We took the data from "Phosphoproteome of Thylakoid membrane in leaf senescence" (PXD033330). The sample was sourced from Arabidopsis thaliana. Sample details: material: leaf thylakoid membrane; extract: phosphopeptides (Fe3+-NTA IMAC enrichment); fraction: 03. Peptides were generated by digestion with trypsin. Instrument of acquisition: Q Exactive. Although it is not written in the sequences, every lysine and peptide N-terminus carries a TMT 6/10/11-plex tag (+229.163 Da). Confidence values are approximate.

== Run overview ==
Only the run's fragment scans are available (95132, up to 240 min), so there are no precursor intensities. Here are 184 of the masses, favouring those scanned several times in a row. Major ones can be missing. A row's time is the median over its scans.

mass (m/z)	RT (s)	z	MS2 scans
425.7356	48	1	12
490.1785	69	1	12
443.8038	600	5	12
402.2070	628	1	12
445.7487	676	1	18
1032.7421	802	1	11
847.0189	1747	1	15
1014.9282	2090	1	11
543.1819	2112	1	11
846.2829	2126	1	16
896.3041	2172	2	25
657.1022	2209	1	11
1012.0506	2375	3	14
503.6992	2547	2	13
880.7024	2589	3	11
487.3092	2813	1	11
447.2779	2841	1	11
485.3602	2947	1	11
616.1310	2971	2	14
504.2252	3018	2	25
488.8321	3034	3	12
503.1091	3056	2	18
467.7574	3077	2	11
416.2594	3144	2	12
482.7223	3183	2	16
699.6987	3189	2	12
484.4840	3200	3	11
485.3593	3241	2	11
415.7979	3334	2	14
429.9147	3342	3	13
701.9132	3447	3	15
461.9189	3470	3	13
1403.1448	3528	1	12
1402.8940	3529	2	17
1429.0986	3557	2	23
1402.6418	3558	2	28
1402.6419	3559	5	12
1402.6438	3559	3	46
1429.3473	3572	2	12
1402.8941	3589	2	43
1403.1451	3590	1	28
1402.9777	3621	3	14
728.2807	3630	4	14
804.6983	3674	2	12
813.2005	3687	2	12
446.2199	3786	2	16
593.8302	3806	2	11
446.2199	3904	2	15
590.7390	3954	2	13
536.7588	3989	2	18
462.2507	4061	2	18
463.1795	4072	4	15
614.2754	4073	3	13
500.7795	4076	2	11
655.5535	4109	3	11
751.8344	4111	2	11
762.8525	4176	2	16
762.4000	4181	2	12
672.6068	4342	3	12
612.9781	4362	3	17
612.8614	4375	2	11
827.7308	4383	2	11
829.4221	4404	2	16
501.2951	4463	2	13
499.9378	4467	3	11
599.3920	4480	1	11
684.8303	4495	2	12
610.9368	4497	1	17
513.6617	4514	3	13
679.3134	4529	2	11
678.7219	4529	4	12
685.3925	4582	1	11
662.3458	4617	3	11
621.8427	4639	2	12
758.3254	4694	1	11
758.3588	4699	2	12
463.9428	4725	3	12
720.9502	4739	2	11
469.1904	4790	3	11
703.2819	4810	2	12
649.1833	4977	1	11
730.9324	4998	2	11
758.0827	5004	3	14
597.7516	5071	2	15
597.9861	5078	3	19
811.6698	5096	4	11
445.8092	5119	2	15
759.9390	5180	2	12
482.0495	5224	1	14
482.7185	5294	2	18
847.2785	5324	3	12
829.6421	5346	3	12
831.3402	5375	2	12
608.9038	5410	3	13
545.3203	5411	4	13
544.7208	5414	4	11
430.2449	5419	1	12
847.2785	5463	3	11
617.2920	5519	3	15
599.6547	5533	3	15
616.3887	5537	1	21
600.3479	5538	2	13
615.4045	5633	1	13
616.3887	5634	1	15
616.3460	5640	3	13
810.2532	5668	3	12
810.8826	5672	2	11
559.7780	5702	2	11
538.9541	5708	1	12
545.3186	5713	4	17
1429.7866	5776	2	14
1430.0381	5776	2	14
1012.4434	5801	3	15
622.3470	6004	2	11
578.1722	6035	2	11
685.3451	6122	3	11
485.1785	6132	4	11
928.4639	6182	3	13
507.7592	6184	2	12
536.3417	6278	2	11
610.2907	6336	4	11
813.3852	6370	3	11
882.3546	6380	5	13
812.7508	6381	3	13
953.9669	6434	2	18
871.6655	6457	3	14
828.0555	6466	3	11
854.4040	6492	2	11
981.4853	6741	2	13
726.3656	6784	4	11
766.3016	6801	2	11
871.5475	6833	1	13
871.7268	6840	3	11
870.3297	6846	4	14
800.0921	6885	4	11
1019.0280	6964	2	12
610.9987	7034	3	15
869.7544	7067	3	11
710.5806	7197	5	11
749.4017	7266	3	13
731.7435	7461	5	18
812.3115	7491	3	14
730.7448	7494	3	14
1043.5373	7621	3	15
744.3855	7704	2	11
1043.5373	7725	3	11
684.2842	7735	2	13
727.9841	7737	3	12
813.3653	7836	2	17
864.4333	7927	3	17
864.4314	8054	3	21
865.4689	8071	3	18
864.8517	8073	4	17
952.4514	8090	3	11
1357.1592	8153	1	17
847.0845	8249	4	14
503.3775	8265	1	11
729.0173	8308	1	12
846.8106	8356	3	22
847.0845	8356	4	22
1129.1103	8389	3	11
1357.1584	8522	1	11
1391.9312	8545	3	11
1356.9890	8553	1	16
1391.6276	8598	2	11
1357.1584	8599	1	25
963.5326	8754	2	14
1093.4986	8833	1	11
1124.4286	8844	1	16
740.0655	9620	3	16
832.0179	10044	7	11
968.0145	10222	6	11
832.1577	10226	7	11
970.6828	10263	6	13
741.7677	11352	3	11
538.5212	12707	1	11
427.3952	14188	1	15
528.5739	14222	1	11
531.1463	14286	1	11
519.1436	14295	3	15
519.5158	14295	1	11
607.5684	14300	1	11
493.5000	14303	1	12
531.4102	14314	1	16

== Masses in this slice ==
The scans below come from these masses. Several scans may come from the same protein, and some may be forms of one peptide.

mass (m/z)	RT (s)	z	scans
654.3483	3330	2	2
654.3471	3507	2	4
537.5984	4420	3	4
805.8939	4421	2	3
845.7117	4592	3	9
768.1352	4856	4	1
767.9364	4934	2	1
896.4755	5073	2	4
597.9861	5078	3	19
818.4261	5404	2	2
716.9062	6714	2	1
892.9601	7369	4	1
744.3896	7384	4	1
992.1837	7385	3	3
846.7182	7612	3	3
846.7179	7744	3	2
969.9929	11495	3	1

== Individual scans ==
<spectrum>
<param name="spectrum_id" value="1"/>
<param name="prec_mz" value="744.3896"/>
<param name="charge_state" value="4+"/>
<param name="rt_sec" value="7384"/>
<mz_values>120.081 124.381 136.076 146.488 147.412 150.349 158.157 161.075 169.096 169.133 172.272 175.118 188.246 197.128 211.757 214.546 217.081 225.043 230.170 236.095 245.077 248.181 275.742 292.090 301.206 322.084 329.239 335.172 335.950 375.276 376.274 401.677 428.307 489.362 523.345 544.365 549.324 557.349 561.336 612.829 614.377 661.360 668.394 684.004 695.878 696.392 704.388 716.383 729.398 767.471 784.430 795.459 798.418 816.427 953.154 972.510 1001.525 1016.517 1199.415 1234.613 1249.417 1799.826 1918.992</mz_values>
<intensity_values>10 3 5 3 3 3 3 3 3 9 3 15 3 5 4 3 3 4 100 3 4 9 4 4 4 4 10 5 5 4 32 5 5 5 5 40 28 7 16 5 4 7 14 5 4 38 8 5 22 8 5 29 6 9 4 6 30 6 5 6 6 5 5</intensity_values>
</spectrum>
ID: VVEGDSAEEDENKLPVEDIVSSR (prob. 90%)
Matched peaks: 175.118 = y1, 561.336 = y5, 1001.525 = y9, 329.239 = b1, 428.307 = b2, 557.349 = b3, 614.377 = b4, 729.398 = b5, 816.427 = b6, 1016.517 = b8, 798.418 = b6-H2O, 230.170 = cleaved tag

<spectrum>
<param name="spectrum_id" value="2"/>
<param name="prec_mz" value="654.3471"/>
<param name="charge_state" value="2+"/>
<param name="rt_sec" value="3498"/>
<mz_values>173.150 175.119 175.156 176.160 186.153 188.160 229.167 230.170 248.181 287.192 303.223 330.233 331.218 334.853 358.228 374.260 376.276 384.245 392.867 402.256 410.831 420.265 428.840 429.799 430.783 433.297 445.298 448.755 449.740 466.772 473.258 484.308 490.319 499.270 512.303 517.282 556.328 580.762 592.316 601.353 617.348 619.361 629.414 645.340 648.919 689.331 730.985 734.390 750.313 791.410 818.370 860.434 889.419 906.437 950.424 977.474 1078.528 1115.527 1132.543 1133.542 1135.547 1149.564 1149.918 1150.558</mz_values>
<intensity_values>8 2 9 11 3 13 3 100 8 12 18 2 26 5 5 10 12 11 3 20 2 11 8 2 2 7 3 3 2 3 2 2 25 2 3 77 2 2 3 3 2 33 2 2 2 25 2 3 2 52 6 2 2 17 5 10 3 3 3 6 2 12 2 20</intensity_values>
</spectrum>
ID: TADGDEGGK (prob. 99%)
Matched peaks: 376.276 = y1, 433.297 = y2, 490.319 = y3, 619.361 = y4, 734.390 = y5, 791.410 = y6, 906.437 = y7, 977.474 = y8, 331.218 = b1, 402.256 = b2, 517.282 = b3, 689.331 = b5, 818.370 = b6, 601.353 = y4-H2O, 384.245 = b2-H2O, 499.270 = b3-H2O, 303.223 = a1, 374.260 = a2, 645.340 = precursor-H2O++, 230.170 = cleaved tag

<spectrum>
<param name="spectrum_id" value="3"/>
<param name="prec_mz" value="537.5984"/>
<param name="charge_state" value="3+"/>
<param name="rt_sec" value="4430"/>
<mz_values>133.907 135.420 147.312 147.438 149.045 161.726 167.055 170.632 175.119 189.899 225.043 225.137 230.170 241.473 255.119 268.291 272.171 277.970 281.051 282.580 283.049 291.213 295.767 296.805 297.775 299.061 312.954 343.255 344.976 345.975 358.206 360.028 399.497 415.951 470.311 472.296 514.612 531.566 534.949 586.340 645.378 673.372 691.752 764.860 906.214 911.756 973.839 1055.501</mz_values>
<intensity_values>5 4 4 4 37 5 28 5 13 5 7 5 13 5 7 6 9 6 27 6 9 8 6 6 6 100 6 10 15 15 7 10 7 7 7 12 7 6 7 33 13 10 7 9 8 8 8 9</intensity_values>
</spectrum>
ID: LENSVQQGSS[+79.9663]PR (prob. 60%); or LENSVQQGS[+79.9663]SPR (prob. 40%)
Matched peaks for the leading candidate: 175.119 = y1, 272.171 = y2, 343.255 = b1, 472.296 = b2, 586.340 = b3, 673.372 = b4, 645.378 = a4, 230.170 = cleaved tag

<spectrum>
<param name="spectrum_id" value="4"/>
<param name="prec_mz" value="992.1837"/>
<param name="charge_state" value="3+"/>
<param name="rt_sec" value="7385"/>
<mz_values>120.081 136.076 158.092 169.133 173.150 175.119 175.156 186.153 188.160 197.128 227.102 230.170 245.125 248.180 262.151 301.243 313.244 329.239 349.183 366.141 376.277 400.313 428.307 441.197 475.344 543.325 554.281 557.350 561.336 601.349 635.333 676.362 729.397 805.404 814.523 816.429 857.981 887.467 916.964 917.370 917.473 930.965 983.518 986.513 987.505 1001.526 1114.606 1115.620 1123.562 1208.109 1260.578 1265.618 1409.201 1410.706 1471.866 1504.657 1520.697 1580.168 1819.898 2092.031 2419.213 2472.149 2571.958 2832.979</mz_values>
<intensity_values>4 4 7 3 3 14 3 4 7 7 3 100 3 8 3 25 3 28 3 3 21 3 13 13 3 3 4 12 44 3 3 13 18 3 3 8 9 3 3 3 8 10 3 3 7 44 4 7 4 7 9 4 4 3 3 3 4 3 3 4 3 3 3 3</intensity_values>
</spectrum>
The same neutral mass as scan 1, at another charge and at about the same time. The peaks in common include that scan's b1, b2, b3, b5, b6, y1, y5 and y9.
ID: VVEGDSAEEDENKLPVEDIVSSR (prob. 99%)
Matched peaks: 175.119 = y1, 262.151 = y2, 349.183 = y3, 561.336 = y5, 676.362 = y6, 805.404 = y7, 1001.526 = y9, 1114.606 = y10, 1471.866 = y11, 857.981 = y13++, 1123.562 = y18++, 329.239 = b1, 428.307 = b2, 557.350 = b3, 729.397 = b5, 816.429 = b6, 887.467 = b7, 1260.578 = b10, 930.965 = b13++, 987.505 = b14++, 158.092 = y1-NH3, 245.125 = y2-NH3, 543.325 = y5-H2O, 983.518 = y9-H2O, 301.243 = a1, 400.313 = a2, 986.513 = precursor-NH3+++, 169.133 = int. PV-CO, 197.128 = int. PV, 441.197 = int. PVED, 554.281 = int. PVEDI, 601.349 = int. ENK, 230.170 = cleaved tag

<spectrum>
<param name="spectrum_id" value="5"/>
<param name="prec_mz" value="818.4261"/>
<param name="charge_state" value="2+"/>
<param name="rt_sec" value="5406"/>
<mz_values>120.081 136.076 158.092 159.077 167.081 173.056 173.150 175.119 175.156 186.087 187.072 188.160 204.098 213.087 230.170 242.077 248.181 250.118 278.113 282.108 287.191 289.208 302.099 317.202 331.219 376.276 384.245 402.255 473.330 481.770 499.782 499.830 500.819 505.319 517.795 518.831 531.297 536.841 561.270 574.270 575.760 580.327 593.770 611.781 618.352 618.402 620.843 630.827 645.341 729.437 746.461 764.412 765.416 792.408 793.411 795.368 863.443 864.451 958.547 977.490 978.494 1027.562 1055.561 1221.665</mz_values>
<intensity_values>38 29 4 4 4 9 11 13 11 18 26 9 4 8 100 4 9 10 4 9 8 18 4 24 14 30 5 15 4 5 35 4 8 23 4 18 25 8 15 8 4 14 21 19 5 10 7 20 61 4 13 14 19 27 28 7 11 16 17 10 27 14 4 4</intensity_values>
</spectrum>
ID: SPPS[+79.9663]PDQIEK (prob. 99%)
Matched peaks: 376.276 = y1, 505.319 = y2, 618.402 = y3, 746.461 = y4, 958.547 = y6, 317.202 = b1, 729.437 = y4-NH3, 1027.562 = y7-H3PO4, 1221.665 = y9-H3PO4, 580.327 = b4-H3PO4, 792.408 = b6-H3PO4, 289.208 = a1, 230.170 = cleaved tag

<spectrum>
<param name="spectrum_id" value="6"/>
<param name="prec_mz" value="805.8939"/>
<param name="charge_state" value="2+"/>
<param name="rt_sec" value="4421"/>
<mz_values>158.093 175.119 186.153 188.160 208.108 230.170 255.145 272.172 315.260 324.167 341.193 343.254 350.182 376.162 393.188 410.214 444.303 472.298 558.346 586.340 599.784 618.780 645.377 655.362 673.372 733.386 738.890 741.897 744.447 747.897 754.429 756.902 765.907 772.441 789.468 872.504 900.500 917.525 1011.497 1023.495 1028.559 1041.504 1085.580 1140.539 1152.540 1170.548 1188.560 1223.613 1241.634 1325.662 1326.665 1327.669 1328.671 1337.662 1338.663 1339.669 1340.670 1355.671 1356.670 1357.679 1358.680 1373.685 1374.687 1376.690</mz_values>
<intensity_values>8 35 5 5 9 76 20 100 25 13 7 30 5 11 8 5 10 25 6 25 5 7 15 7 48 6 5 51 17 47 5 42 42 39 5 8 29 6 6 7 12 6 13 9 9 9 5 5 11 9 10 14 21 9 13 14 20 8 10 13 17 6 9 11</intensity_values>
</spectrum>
ID: LENSVQQGSS[+79.9663]PR (prob. 98%)
Matched peaks: 175.119 = y1, 272.172 = y2, 343.254 = b1, 472.298 = b2, 586.340 = b3, 673.372 = b4, 772.441 = b5, 900.500 = b6, 1028.559 = b7, 1085.580 = b8, 158.093 = y1-NH3, 255.145 = y2-NH3, 341.193 = y3-H3PO4, 1041.504 = y10-H3PO4, 1170.548 = y11-H3PO4, 655.362 = b4-H2O, 754.429 = b5-H2O, 1241.634 = b10-H3PO4, 315.260 = a1, 444.303 = a2, 558.346 = a3, 645.377 = a4, 744.447 = a5, 872.504 = a6, 756.902 = precursor-H3PO4++, 230.170 = cleaved tag

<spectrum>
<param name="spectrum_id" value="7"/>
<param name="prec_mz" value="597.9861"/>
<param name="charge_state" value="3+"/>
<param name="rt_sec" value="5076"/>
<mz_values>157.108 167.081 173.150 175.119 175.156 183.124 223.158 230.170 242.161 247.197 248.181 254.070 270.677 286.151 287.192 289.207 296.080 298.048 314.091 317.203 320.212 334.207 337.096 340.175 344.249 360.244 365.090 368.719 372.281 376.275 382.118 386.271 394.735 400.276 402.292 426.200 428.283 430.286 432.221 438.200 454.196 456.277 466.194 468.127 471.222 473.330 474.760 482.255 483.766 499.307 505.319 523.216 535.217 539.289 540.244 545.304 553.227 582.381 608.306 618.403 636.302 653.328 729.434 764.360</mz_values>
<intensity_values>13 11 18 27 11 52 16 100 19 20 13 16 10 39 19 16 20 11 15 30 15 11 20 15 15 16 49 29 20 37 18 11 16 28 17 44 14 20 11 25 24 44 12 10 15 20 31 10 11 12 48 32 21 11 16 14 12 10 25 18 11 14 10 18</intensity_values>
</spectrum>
Relative to scan 5, this peptide measures about 156.10 Da heavier. Recurring here: scan 5's y1, y2 and y3.
ID: RSPPS[+79.9663]PDQIEK (prob. 98%)
Matched peaks: 376.275 = y1, 505.319 = y2, 618.403 = y3, 386.271 = b1, 334.207 = b4++, 729.434 = y4-NH3, 456.277 = b2-NH3, 368.719 = b5-H3PO4++, 474.760 = b7-H3PO4++, 230.170 = cleaved tag

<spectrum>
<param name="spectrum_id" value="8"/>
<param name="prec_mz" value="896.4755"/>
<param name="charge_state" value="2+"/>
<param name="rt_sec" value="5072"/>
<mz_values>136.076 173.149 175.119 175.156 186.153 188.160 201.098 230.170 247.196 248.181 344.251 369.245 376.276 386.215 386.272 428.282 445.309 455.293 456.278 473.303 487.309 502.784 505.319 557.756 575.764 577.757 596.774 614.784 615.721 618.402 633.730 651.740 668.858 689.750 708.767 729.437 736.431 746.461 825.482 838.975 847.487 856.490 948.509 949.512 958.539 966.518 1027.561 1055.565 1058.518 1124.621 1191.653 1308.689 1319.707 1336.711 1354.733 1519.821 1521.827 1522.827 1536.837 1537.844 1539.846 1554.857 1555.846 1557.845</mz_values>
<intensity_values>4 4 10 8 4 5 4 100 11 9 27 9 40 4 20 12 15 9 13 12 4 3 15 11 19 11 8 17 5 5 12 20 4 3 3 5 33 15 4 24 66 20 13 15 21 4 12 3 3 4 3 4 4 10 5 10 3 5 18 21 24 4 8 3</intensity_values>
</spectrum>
The same neutral mass as scan 7, at another charge and at about the same time. Recurring here: scan 7's b1, y1, y2 and y3.
ID: RSPPS[+79.9663]PDQIEK (prob. 99%)
Matched peaks: 376.276 = y1, 505.319 = y2, 618.402 = y3, 746.461 = y4, 958.539 = y6, 386.272 = b1, 473.303 = b2, 487.309 = y2-H2O, 729.437 = y4-NH3, 1027.561 = y7-H3PO4, 1124.621 = y8-H3PO4, 1308.689 = y10-H3PO4, 455.293 = b2-H2O, 456.278 = b2-NH3, 736.431 = b5-H3PO4, 948.509 = b7-H3PO4, 445.309 = a2, 847.487 = precursor-H3PO4++, 230.170 = cleaved tag, 949.512 = b7-H3PO4 isotope

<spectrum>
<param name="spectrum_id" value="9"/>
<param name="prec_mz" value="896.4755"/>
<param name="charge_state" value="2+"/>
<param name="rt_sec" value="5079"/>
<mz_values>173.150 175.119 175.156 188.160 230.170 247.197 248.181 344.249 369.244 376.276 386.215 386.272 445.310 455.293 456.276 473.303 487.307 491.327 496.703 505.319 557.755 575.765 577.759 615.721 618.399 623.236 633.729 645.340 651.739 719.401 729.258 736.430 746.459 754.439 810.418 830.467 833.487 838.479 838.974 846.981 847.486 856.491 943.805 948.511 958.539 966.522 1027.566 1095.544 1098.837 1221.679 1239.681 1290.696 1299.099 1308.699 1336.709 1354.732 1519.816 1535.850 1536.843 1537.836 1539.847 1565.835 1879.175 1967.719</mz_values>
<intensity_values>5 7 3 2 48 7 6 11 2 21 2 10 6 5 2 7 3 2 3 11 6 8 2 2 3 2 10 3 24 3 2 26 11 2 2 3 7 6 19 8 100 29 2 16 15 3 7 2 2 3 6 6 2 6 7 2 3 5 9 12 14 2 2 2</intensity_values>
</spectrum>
The same precursor as scan 8 and at about the same time. Shared peaks include scan 8's b1, b2, y1, y2, y3, y4 and y6.
ID: RSPPS[+79.9663]PDQIEK (prob. 99%)
Matched peaks: 376.276 = y1, 505.319 = y2, 618.399 = y3, 746.459 = y4, 958.539 = y6, 386.272 = b1, 473.303 = b2, 487.307 = y2-H2O, 1027.566 = y7-H3PO4, 1221.679 = y9-H3PO4, 1308.699 = y10-H3PO4, 455.293 = b2-H2O, 456.276 = b2-NH3, 736.430 = b5-H3PO4, 833.487 = b6-H3PO4, 948.511 = b7-H3PO4, 445.310 = a2, 847.486 = precursor-H3PO4++, 230.170 = cleaved tag

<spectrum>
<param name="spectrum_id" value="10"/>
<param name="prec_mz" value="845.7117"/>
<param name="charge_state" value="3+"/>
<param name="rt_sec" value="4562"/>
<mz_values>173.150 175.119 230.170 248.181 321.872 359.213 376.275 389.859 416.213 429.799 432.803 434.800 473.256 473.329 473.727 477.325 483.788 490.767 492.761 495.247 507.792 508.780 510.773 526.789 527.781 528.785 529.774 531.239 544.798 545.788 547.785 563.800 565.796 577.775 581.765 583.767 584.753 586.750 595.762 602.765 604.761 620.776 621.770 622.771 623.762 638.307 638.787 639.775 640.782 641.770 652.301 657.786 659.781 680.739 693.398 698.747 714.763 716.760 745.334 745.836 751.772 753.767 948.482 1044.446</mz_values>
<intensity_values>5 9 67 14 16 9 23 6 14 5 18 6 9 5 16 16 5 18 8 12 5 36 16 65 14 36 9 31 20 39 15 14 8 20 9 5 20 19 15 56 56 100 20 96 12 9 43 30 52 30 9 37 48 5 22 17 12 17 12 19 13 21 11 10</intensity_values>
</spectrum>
ID: ENSRDDDELADAS[+79.9663]DSETK (prob. 95%)
Matched peaks: 376.275 = y1, 477.325 = y2, 693.398 = y4, 359.213 = b1, 473.256 = b2, 416.213 = b5++, 473.727 = b6++, 531.239 = b7++, 595.762 = b8++, 652.301 = b9++, 745.334 = b11++, 948.482 = y7-H3PO4, 1044.446 = b7-NH3, 586.750 = b8-H2O++, 230.170 = cleaved tag, 745.836 = b11++ isotope

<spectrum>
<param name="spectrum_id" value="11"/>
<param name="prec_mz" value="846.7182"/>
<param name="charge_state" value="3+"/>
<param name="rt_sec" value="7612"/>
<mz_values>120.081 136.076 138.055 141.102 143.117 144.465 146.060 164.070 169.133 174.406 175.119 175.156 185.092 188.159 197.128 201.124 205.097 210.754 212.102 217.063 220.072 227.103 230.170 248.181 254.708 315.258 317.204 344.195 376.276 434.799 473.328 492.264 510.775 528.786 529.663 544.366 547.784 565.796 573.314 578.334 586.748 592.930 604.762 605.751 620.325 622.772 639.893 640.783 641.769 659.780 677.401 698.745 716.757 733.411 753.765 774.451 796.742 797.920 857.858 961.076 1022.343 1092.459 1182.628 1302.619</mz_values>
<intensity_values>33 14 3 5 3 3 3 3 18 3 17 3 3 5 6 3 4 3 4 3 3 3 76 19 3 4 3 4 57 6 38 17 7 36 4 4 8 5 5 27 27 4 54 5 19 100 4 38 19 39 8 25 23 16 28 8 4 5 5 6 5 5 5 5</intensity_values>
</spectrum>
ID: FDQIGDDDS[+79.9663]GEFEPVSDK (prob. 90%)
Matched peaks: 376.276 = y1, 578.334 = y3, 677.401 = y4, 774.451 = y5, 492.264 = b2, 620.325 = b3, 733.411 = b4, 120.081 = imm F, 230.170 = cleaved tag

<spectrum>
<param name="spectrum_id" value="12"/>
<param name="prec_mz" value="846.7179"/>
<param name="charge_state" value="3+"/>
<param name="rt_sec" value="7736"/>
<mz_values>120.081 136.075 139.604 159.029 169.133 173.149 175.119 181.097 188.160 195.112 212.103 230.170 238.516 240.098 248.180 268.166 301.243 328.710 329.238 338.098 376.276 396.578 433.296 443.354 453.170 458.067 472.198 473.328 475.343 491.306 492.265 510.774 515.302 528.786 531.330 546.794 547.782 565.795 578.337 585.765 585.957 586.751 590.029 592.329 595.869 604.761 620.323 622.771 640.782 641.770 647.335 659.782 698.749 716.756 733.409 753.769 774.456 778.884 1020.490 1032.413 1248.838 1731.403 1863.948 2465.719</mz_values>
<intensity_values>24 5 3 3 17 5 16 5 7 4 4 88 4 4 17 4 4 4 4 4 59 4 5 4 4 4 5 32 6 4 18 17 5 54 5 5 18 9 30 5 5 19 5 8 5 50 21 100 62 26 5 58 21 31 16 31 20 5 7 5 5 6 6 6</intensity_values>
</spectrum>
The same precursor as scan 11, but 2 min later. The peaks in common include scan 11's b2, b3, b4, y1, y3 and y5.
ID: FDQIGDDDS[+79.9663]GEFEPVSDK (prob. 90%)
Matched peaks: 376.276 = y1, 491.306 = y2, 578.337 = y3, 774.456 = y5, 492.265 = b2, 620.323 = b3, 733.409 = b4, 1020.490 = b7, 592.329 = a3, 120.081 = imm F, 230.170 = cleaved tag

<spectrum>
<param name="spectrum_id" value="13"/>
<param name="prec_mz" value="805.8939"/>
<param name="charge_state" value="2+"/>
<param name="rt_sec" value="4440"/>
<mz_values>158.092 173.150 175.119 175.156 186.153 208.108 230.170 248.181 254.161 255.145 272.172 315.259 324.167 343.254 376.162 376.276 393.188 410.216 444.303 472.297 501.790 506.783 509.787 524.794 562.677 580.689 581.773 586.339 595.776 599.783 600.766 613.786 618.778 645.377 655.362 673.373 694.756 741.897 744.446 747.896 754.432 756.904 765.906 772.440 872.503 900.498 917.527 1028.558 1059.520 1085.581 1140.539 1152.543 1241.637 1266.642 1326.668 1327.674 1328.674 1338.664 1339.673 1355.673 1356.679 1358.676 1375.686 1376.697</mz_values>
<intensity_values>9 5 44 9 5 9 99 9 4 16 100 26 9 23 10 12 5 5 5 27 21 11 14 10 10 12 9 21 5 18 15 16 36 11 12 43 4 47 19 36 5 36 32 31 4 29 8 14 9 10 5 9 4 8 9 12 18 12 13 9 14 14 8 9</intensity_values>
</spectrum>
Same precursor as scan 6 and at about the same time. Recurring here: that scan's b3, b4, b5, b6, b7, b8, y1 and y2.
ID: LENSVQQGSS[+79.9663]PR (prob. 95%)
Matched peaks: 175.119 = y1, 272.172 = y2, 343.254 = b1, 472.297 = b2, 586.339 = b3, 673.373 = b4, 772.440 = b5, 900.498 = b6, 1028.558 = b7, 1085.581 = b8, 158.092 = y1-NH3, 254.161 = y2-H2O, 255.145 = y2-NH3, 655.362 = b4-H2O, 754.432 = b5-H2O, 1241.637 = b10-H3PO4, 315.259 = a1, 444.303 = a2, 645.377 = a4, 744.446 = a5, 872.503 = a6, 756.904 = precursor-H3PO4++, 230.170 = cleaved tag

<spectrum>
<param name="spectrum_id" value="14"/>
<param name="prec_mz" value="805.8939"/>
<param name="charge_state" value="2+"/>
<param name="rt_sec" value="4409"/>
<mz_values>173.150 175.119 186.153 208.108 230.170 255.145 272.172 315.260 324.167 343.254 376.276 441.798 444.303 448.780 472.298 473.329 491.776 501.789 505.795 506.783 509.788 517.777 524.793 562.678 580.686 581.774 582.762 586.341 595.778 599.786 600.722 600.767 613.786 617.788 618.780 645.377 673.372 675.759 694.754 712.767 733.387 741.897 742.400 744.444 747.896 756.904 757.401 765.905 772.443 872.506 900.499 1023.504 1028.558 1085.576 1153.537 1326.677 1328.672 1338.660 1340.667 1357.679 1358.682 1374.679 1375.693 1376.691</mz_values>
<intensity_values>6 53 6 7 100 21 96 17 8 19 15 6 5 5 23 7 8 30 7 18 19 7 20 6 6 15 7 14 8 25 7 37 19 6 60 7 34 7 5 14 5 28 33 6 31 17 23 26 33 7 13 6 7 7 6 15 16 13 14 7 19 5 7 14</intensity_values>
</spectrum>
The same precursor as scan 6 and at about the same time. Recurring here: that scan's b3, b4, b5, b6, b7, b8, y1 and y2.
ID: LENSVQQGSS[+79.9663]PR (prob. 95%); or LENSVQQGS[+79.9663]SPR (prob. 5%)
Matched peaks for the leading candidate: 175.119 = y1, 272.172 = y2, 343.254 = b1, 472.298 = b2, 586.341 = b3, 673.372 = b4, 772.443 = b5, 900.499 = b6, 1028.558 = b7, 1085.576 = b8, 255.145 = y2-NH3, 315.260 = a1, 444.303 = a2, 645.377 = a4, 744.444 = a5, 872.506 = a6, 756.904 = precursor-H3PO4++, 230.170 = cleaved tag, 757.401 = precursor-H3PO4++ isotope

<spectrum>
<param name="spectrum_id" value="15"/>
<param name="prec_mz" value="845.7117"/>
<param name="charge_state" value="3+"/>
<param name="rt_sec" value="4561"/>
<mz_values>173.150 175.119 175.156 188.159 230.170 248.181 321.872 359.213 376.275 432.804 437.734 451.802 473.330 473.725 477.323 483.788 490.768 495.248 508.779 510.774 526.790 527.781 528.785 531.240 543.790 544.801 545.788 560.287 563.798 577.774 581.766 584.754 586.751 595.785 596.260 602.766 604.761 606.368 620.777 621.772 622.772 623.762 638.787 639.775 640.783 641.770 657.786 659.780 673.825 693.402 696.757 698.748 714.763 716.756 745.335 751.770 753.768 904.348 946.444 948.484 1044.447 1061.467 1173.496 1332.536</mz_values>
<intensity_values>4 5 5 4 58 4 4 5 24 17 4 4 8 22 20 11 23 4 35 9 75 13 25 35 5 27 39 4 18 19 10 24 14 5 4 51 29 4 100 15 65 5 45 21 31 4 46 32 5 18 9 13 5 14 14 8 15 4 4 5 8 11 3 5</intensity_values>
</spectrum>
The same precursor as scan 10 and at about the same time. Recurring here: that scan's b1, b6++, b7++, b11++, y1, y2 and y4.
ID: ENSRDDDELADAS[+79.9663]DSETK (prob. 95%)
Matched peaks: 376.275 = y1, 477.323 = y2, 606.368 = y3, 693.402 = y4, 359.213 = b1, 560.287 = b3, 946.444 = b6, 473.725 = b6++, 1061.467 = b7, 531.240 = b7++, 745.335 = b11++, 948.484 = y7-H3PO4, 1044.447 = b7-NH3, 1173.496 = b8-NH3, 586.751 = b8-H2O++, 230.170 = cleaved tag

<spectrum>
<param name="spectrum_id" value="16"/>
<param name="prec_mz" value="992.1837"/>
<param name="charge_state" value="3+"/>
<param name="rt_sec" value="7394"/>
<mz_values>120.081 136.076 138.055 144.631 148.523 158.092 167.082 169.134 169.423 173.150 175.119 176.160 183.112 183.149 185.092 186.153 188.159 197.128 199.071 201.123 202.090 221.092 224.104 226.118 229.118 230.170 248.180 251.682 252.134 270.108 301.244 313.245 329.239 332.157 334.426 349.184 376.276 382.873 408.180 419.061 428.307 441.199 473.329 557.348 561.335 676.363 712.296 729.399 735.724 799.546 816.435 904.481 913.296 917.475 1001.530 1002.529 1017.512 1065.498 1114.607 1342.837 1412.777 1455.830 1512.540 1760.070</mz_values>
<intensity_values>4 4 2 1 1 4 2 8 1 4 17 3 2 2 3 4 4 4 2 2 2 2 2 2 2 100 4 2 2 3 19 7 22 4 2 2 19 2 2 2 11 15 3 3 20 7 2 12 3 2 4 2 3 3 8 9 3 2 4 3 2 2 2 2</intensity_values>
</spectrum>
The same precursor as scan 4 and at about the same time. Shared peaks include that scan's b5, b6, y1, y3, y5, y6, y9 and y10.
ID: VVEGDSAEEDENKLPVEDIVSSR (prob. 99%)
Matched peaks: 175.119 = y1, 349.184 = y3, 561.335 = y5, 676.363 = y6, 904.481 = y8, 1001.530 = y9, 1114.607 = y10, 329.239 = b1, 428.307 = b2, 557.348 = b3, 729.399 = b5, 816.435 = b6, 158.092 = y1-NH3, 332.157 = y3-NH3, 301.244 = a1, 441.199 = int. PVED, 230.170 = cleaved tag, 1002.529 = y9 isotope

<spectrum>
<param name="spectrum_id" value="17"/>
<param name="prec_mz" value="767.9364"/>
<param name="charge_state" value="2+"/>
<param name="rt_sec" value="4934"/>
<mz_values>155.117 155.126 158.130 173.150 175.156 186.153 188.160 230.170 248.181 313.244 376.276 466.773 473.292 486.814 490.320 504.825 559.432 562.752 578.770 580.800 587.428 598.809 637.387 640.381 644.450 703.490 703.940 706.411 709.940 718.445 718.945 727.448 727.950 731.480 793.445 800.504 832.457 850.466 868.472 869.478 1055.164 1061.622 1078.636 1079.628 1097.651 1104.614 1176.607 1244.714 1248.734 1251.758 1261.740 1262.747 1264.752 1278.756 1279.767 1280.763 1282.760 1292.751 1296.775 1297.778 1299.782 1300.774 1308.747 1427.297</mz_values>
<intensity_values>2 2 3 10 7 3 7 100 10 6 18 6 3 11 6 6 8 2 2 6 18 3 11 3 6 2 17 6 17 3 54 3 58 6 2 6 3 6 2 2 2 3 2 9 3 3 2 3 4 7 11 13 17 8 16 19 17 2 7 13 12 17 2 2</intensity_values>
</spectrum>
ID: KGSS[+79.9663]FNK (prob. 99%)
Matched peaks: 376.276 = y1, 490.320 = y2, 637.387 = y3, 587.428 = b1, 644.450 = b2, 731.480 = b3, 473.292 = y2-NH3, 706.411 = y4-H3PO4, 793.445 = y5-H3PO4, 850.466 = y6-H3PO4, 800.504 = b4-H3PO4, 1061.622 = b6-H3PO4, 559.432 = a1, 703.490 = a3, 718.945 = precursor-H3PO4++, 230.170 = cleaved tag

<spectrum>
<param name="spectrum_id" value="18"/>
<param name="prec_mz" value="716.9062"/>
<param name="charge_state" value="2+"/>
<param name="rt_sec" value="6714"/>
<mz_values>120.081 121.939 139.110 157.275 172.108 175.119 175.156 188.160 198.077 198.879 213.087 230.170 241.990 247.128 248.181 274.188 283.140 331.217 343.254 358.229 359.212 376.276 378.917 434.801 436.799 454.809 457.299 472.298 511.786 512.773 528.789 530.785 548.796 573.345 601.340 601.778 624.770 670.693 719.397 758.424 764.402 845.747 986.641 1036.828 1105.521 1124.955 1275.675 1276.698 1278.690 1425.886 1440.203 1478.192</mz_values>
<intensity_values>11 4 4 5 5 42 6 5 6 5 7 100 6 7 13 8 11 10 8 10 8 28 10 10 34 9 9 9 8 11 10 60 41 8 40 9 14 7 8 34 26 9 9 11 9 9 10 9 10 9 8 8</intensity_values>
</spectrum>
ID: EIEYPGQVLR (prob. 60%)
Matched peaks: 175.119 = y1, 359.212 = b1, 472.298 = b2, 601.340 = b3, 764.402 = b4, 331.217 = a1, 573.345 = a3, 230.170 = cleaved tag

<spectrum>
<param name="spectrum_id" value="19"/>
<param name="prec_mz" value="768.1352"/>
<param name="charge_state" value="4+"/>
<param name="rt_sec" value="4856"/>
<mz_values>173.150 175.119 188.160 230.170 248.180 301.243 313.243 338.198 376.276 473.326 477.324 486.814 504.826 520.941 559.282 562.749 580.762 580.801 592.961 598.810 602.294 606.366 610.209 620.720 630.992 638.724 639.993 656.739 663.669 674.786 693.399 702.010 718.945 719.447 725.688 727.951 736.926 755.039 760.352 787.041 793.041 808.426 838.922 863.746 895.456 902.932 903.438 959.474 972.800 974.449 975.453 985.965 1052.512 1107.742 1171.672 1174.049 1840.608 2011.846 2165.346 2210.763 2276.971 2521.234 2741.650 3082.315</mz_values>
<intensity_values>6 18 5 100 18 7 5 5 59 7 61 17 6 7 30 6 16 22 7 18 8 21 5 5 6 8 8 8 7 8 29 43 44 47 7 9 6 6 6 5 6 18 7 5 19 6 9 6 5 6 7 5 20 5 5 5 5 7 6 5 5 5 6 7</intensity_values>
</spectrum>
Relative to scan 10, this peptide measures about 534.40 Da heavier. Recurring here: that scan's y1, y2 and y4.
ID: AEGKENSRDDDELADASDSETK (prob. 99%)
Matched peaks: 376.276 = y1, 477.324 = y2, 606.366 = y3, 693.399 = y4, 808.426 = y5, 895.456 = y6, 520.941 = b10+++, 559.282 = b11+++, 902.932 = b12++, 602.294 = b12+++, 959.474 = b13++, 639.993 = b13+++, 663.669 = b14+++, 1052.512 = b15++, 702.010 = b15+++, 725.688 = b16+++, 793.041 = b18+++, 338.198 = y4-H2O++, 230.170 = cleaved tag, 903.438 = b12++ isotope

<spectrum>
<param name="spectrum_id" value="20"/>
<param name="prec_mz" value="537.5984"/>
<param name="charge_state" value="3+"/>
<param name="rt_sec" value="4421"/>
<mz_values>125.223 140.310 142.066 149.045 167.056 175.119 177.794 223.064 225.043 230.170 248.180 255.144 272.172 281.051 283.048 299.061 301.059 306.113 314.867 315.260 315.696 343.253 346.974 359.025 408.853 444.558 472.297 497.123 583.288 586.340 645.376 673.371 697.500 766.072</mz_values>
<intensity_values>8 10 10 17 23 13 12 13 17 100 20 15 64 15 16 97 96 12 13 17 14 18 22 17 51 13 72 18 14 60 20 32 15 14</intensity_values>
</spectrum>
The same neutral mass as scan 6, at another charge and at about the same time. Recurring here: scan 6's b1, b2, b3, b4, y1 and y2.
ID: LENSVQQGSS[+79.9663]PR (prob. 85%); or LENSVQQGS[+79.9663]SPR (prob. 10%)
Matched peaks for the leading candidate: 175.119 = y1, 272.172 = y2, 343.253 = b1, 472.297 = b2, 586.340 = b3, 673.371 = b4, 255.144 = y2-NH3, 315.260 = a1, 645.376 = a4, 230.170 = cleaved tag

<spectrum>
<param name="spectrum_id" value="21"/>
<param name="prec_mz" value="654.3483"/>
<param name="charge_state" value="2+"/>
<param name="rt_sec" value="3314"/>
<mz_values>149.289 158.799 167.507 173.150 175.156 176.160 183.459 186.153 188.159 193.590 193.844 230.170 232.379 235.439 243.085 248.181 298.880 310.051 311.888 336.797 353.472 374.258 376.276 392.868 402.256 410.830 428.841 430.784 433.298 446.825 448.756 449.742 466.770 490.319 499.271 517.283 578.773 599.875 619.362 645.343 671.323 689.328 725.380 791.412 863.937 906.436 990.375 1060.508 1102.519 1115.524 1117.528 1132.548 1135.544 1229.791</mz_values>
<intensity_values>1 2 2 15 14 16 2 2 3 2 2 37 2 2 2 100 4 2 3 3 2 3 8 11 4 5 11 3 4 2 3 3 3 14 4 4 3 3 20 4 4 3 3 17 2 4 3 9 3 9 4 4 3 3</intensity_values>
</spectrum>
The same precursor as scan 2, but 3 min earlier. The peaks in common include that scan's b3, b5, y1, y2, y3, y4, y6 and y7.
ID: TADGDEGGK (prob. 99%)
Matched peaks: 376.276 = y1, 433.298 = y2, 490.319 = y3, 619.362 = y4, 791.412 = y6, 906.436 = y7, 402.256 = b2, 517.283 = b3, 689.328 = b5, 499.271 = b3-H2O, 671.323 = b5-H2O, 374.258 = a2, 645.343 = precursor-H2O++, 230.170 = cleaved tag

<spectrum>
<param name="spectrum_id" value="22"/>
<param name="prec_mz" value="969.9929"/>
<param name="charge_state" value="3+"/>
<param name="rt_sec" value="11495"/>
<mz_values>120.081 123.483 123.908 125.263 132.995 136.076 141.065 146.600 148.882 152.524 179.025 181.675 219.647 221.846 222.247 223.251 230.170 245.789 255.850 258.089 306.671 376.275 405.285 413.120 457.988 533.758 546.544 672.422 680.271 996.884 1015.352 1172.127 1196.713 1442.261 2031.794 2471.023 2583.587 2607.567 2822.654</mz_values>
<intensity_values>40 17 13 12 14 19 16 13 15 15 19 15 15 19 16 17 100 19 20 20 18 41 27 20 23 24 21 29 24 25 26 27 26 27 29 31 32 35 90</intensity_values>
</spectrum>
ID: no reliable match

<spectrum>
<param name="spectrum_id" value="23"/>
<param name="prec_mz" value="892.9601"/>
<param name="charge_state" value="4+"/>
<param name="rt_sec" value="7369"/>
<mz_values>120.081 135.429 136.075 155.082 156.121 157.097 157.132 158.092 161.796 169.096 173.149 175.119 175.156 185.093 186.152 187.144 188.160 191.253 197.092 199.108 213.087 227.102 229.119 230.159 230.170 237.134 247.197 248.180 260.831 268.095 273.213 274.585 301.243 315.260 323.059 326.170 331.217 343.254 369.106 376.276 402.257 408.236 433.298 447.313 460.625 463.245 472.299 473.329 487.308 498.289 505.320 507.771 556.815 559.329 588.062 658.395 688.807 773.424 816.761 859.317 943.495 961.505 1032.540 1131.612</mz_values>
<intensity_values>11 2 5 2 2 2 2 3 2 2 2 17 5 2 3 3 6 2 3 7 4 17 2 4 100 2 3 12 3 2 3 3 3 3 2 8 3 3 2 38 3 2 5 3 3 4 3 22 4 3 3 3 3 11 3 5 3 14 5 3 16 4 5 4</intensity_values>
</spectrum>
ID: LESVDTSAVEPEVVAAES[+79.9663]GSEPKDVEK (prob. 50%); or LESVDTSAVEPEVVAAESGS[+79.9663]EPKDVEK (prob. 35%)
Matched peaks for the leading candidate: 376.276 = y1, 505.320 = y2, 343.254 = b1, 472.299 = b2, 559.329 = b3, 658.395 = b4, 773.424 = b5, 961.505 = b7, 1032.540 = b8, 1131.612 = b9, 487.308 = y2-H2O, 943.495 = b7-H2O, 315.260 = a1, 326.170 = int. VEP, 230.170 = cleaved tag

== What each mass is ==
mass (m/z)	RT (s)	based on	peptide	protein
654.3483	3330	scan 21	TADGDEGGK	PSBP1 (or a close relative)
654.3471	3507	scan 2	TADGDEGGK	PSBP1 (or a close relative)
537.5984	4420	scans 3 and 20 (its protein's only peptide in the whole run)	LENSVQQGSS[+79.9663]PR (site uncertain)	Uncharacterized protein At2g15860 (Q9XIL7) (rests on one peptide)
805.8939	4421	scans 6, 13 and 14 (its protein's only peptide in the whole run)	LENSVQQGSS[+79.9663]PR	Uncharacterized protein At2g15860 (Q9XIL7) (rests on one peptide)
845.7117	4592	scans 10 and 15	ENSRDDDELADAS[+79.9663]DSETK	RNJ
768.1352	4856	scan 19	AEGKENSRDDDELADASDSETK	RNJ
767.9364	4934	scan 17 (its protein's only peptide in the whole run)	KGSS[+79.9663]FNK	Nuclear pore complex protein NUP133 (A0A654ES05) (rests on one peptide)
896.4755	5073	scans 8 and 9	RSPPS[+79.9663]PDQIEK	Serine/Threonine-kinase, putative (DUF1639) (Q8L603)
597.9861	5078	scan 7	RSPPS[+79.9663]PDQIEK	Serine/Threonine-kinase, putative (DUF1639) (Q8L603)
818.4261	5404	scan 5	SPPS[+79.9663]PDQIEK	Serine/Threonine-kinase, putative (DUF1639) (Q8L603)
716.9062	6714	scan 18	EIEYPGQVLR (uncertain)	PSBP1, if the peptide is right
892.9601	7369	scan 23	LESVDTSAVEPEVVAAES[+79.9663]GSEPKDVEK (site uncertain)	TOC159
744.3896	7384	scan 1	VVEGDSAEEDENKLPVEDIVSSR	TOC159
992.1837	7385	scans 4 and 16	VVEGDSAEEDENKLPVEDIVSSR	TOC159
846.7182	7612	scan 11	FDQIGDDDS[+79.9663]GEFEPVSDK	TOC159
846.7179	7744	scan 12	FDQIGDDDS[+79.9663]GEFEPVSDK	TOC159
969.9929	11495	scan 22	unlabelled	-

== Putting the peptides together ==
- Scans 1, 4, 11, 12, 16 and 23: 3 peptides of Translocase of chloroplast 159, chloroplastic (TOC159, O81283). These scans cover residues 273-290, 312-338 and 584-606 of its 1503 residues.
- Scans 5, 7, 8 and 9: 2 peptides of Serine/Threonine-kinase, putative (DUF1639) (At4g20300, Q8L603). These scans cover residues 210-220 of its 352 residues.
- Scans 10, 15 and 19: 2 peptides of Ribonuclease J (RNJ, Q84W56). These scans cover residues 789-810 of its 911 residues.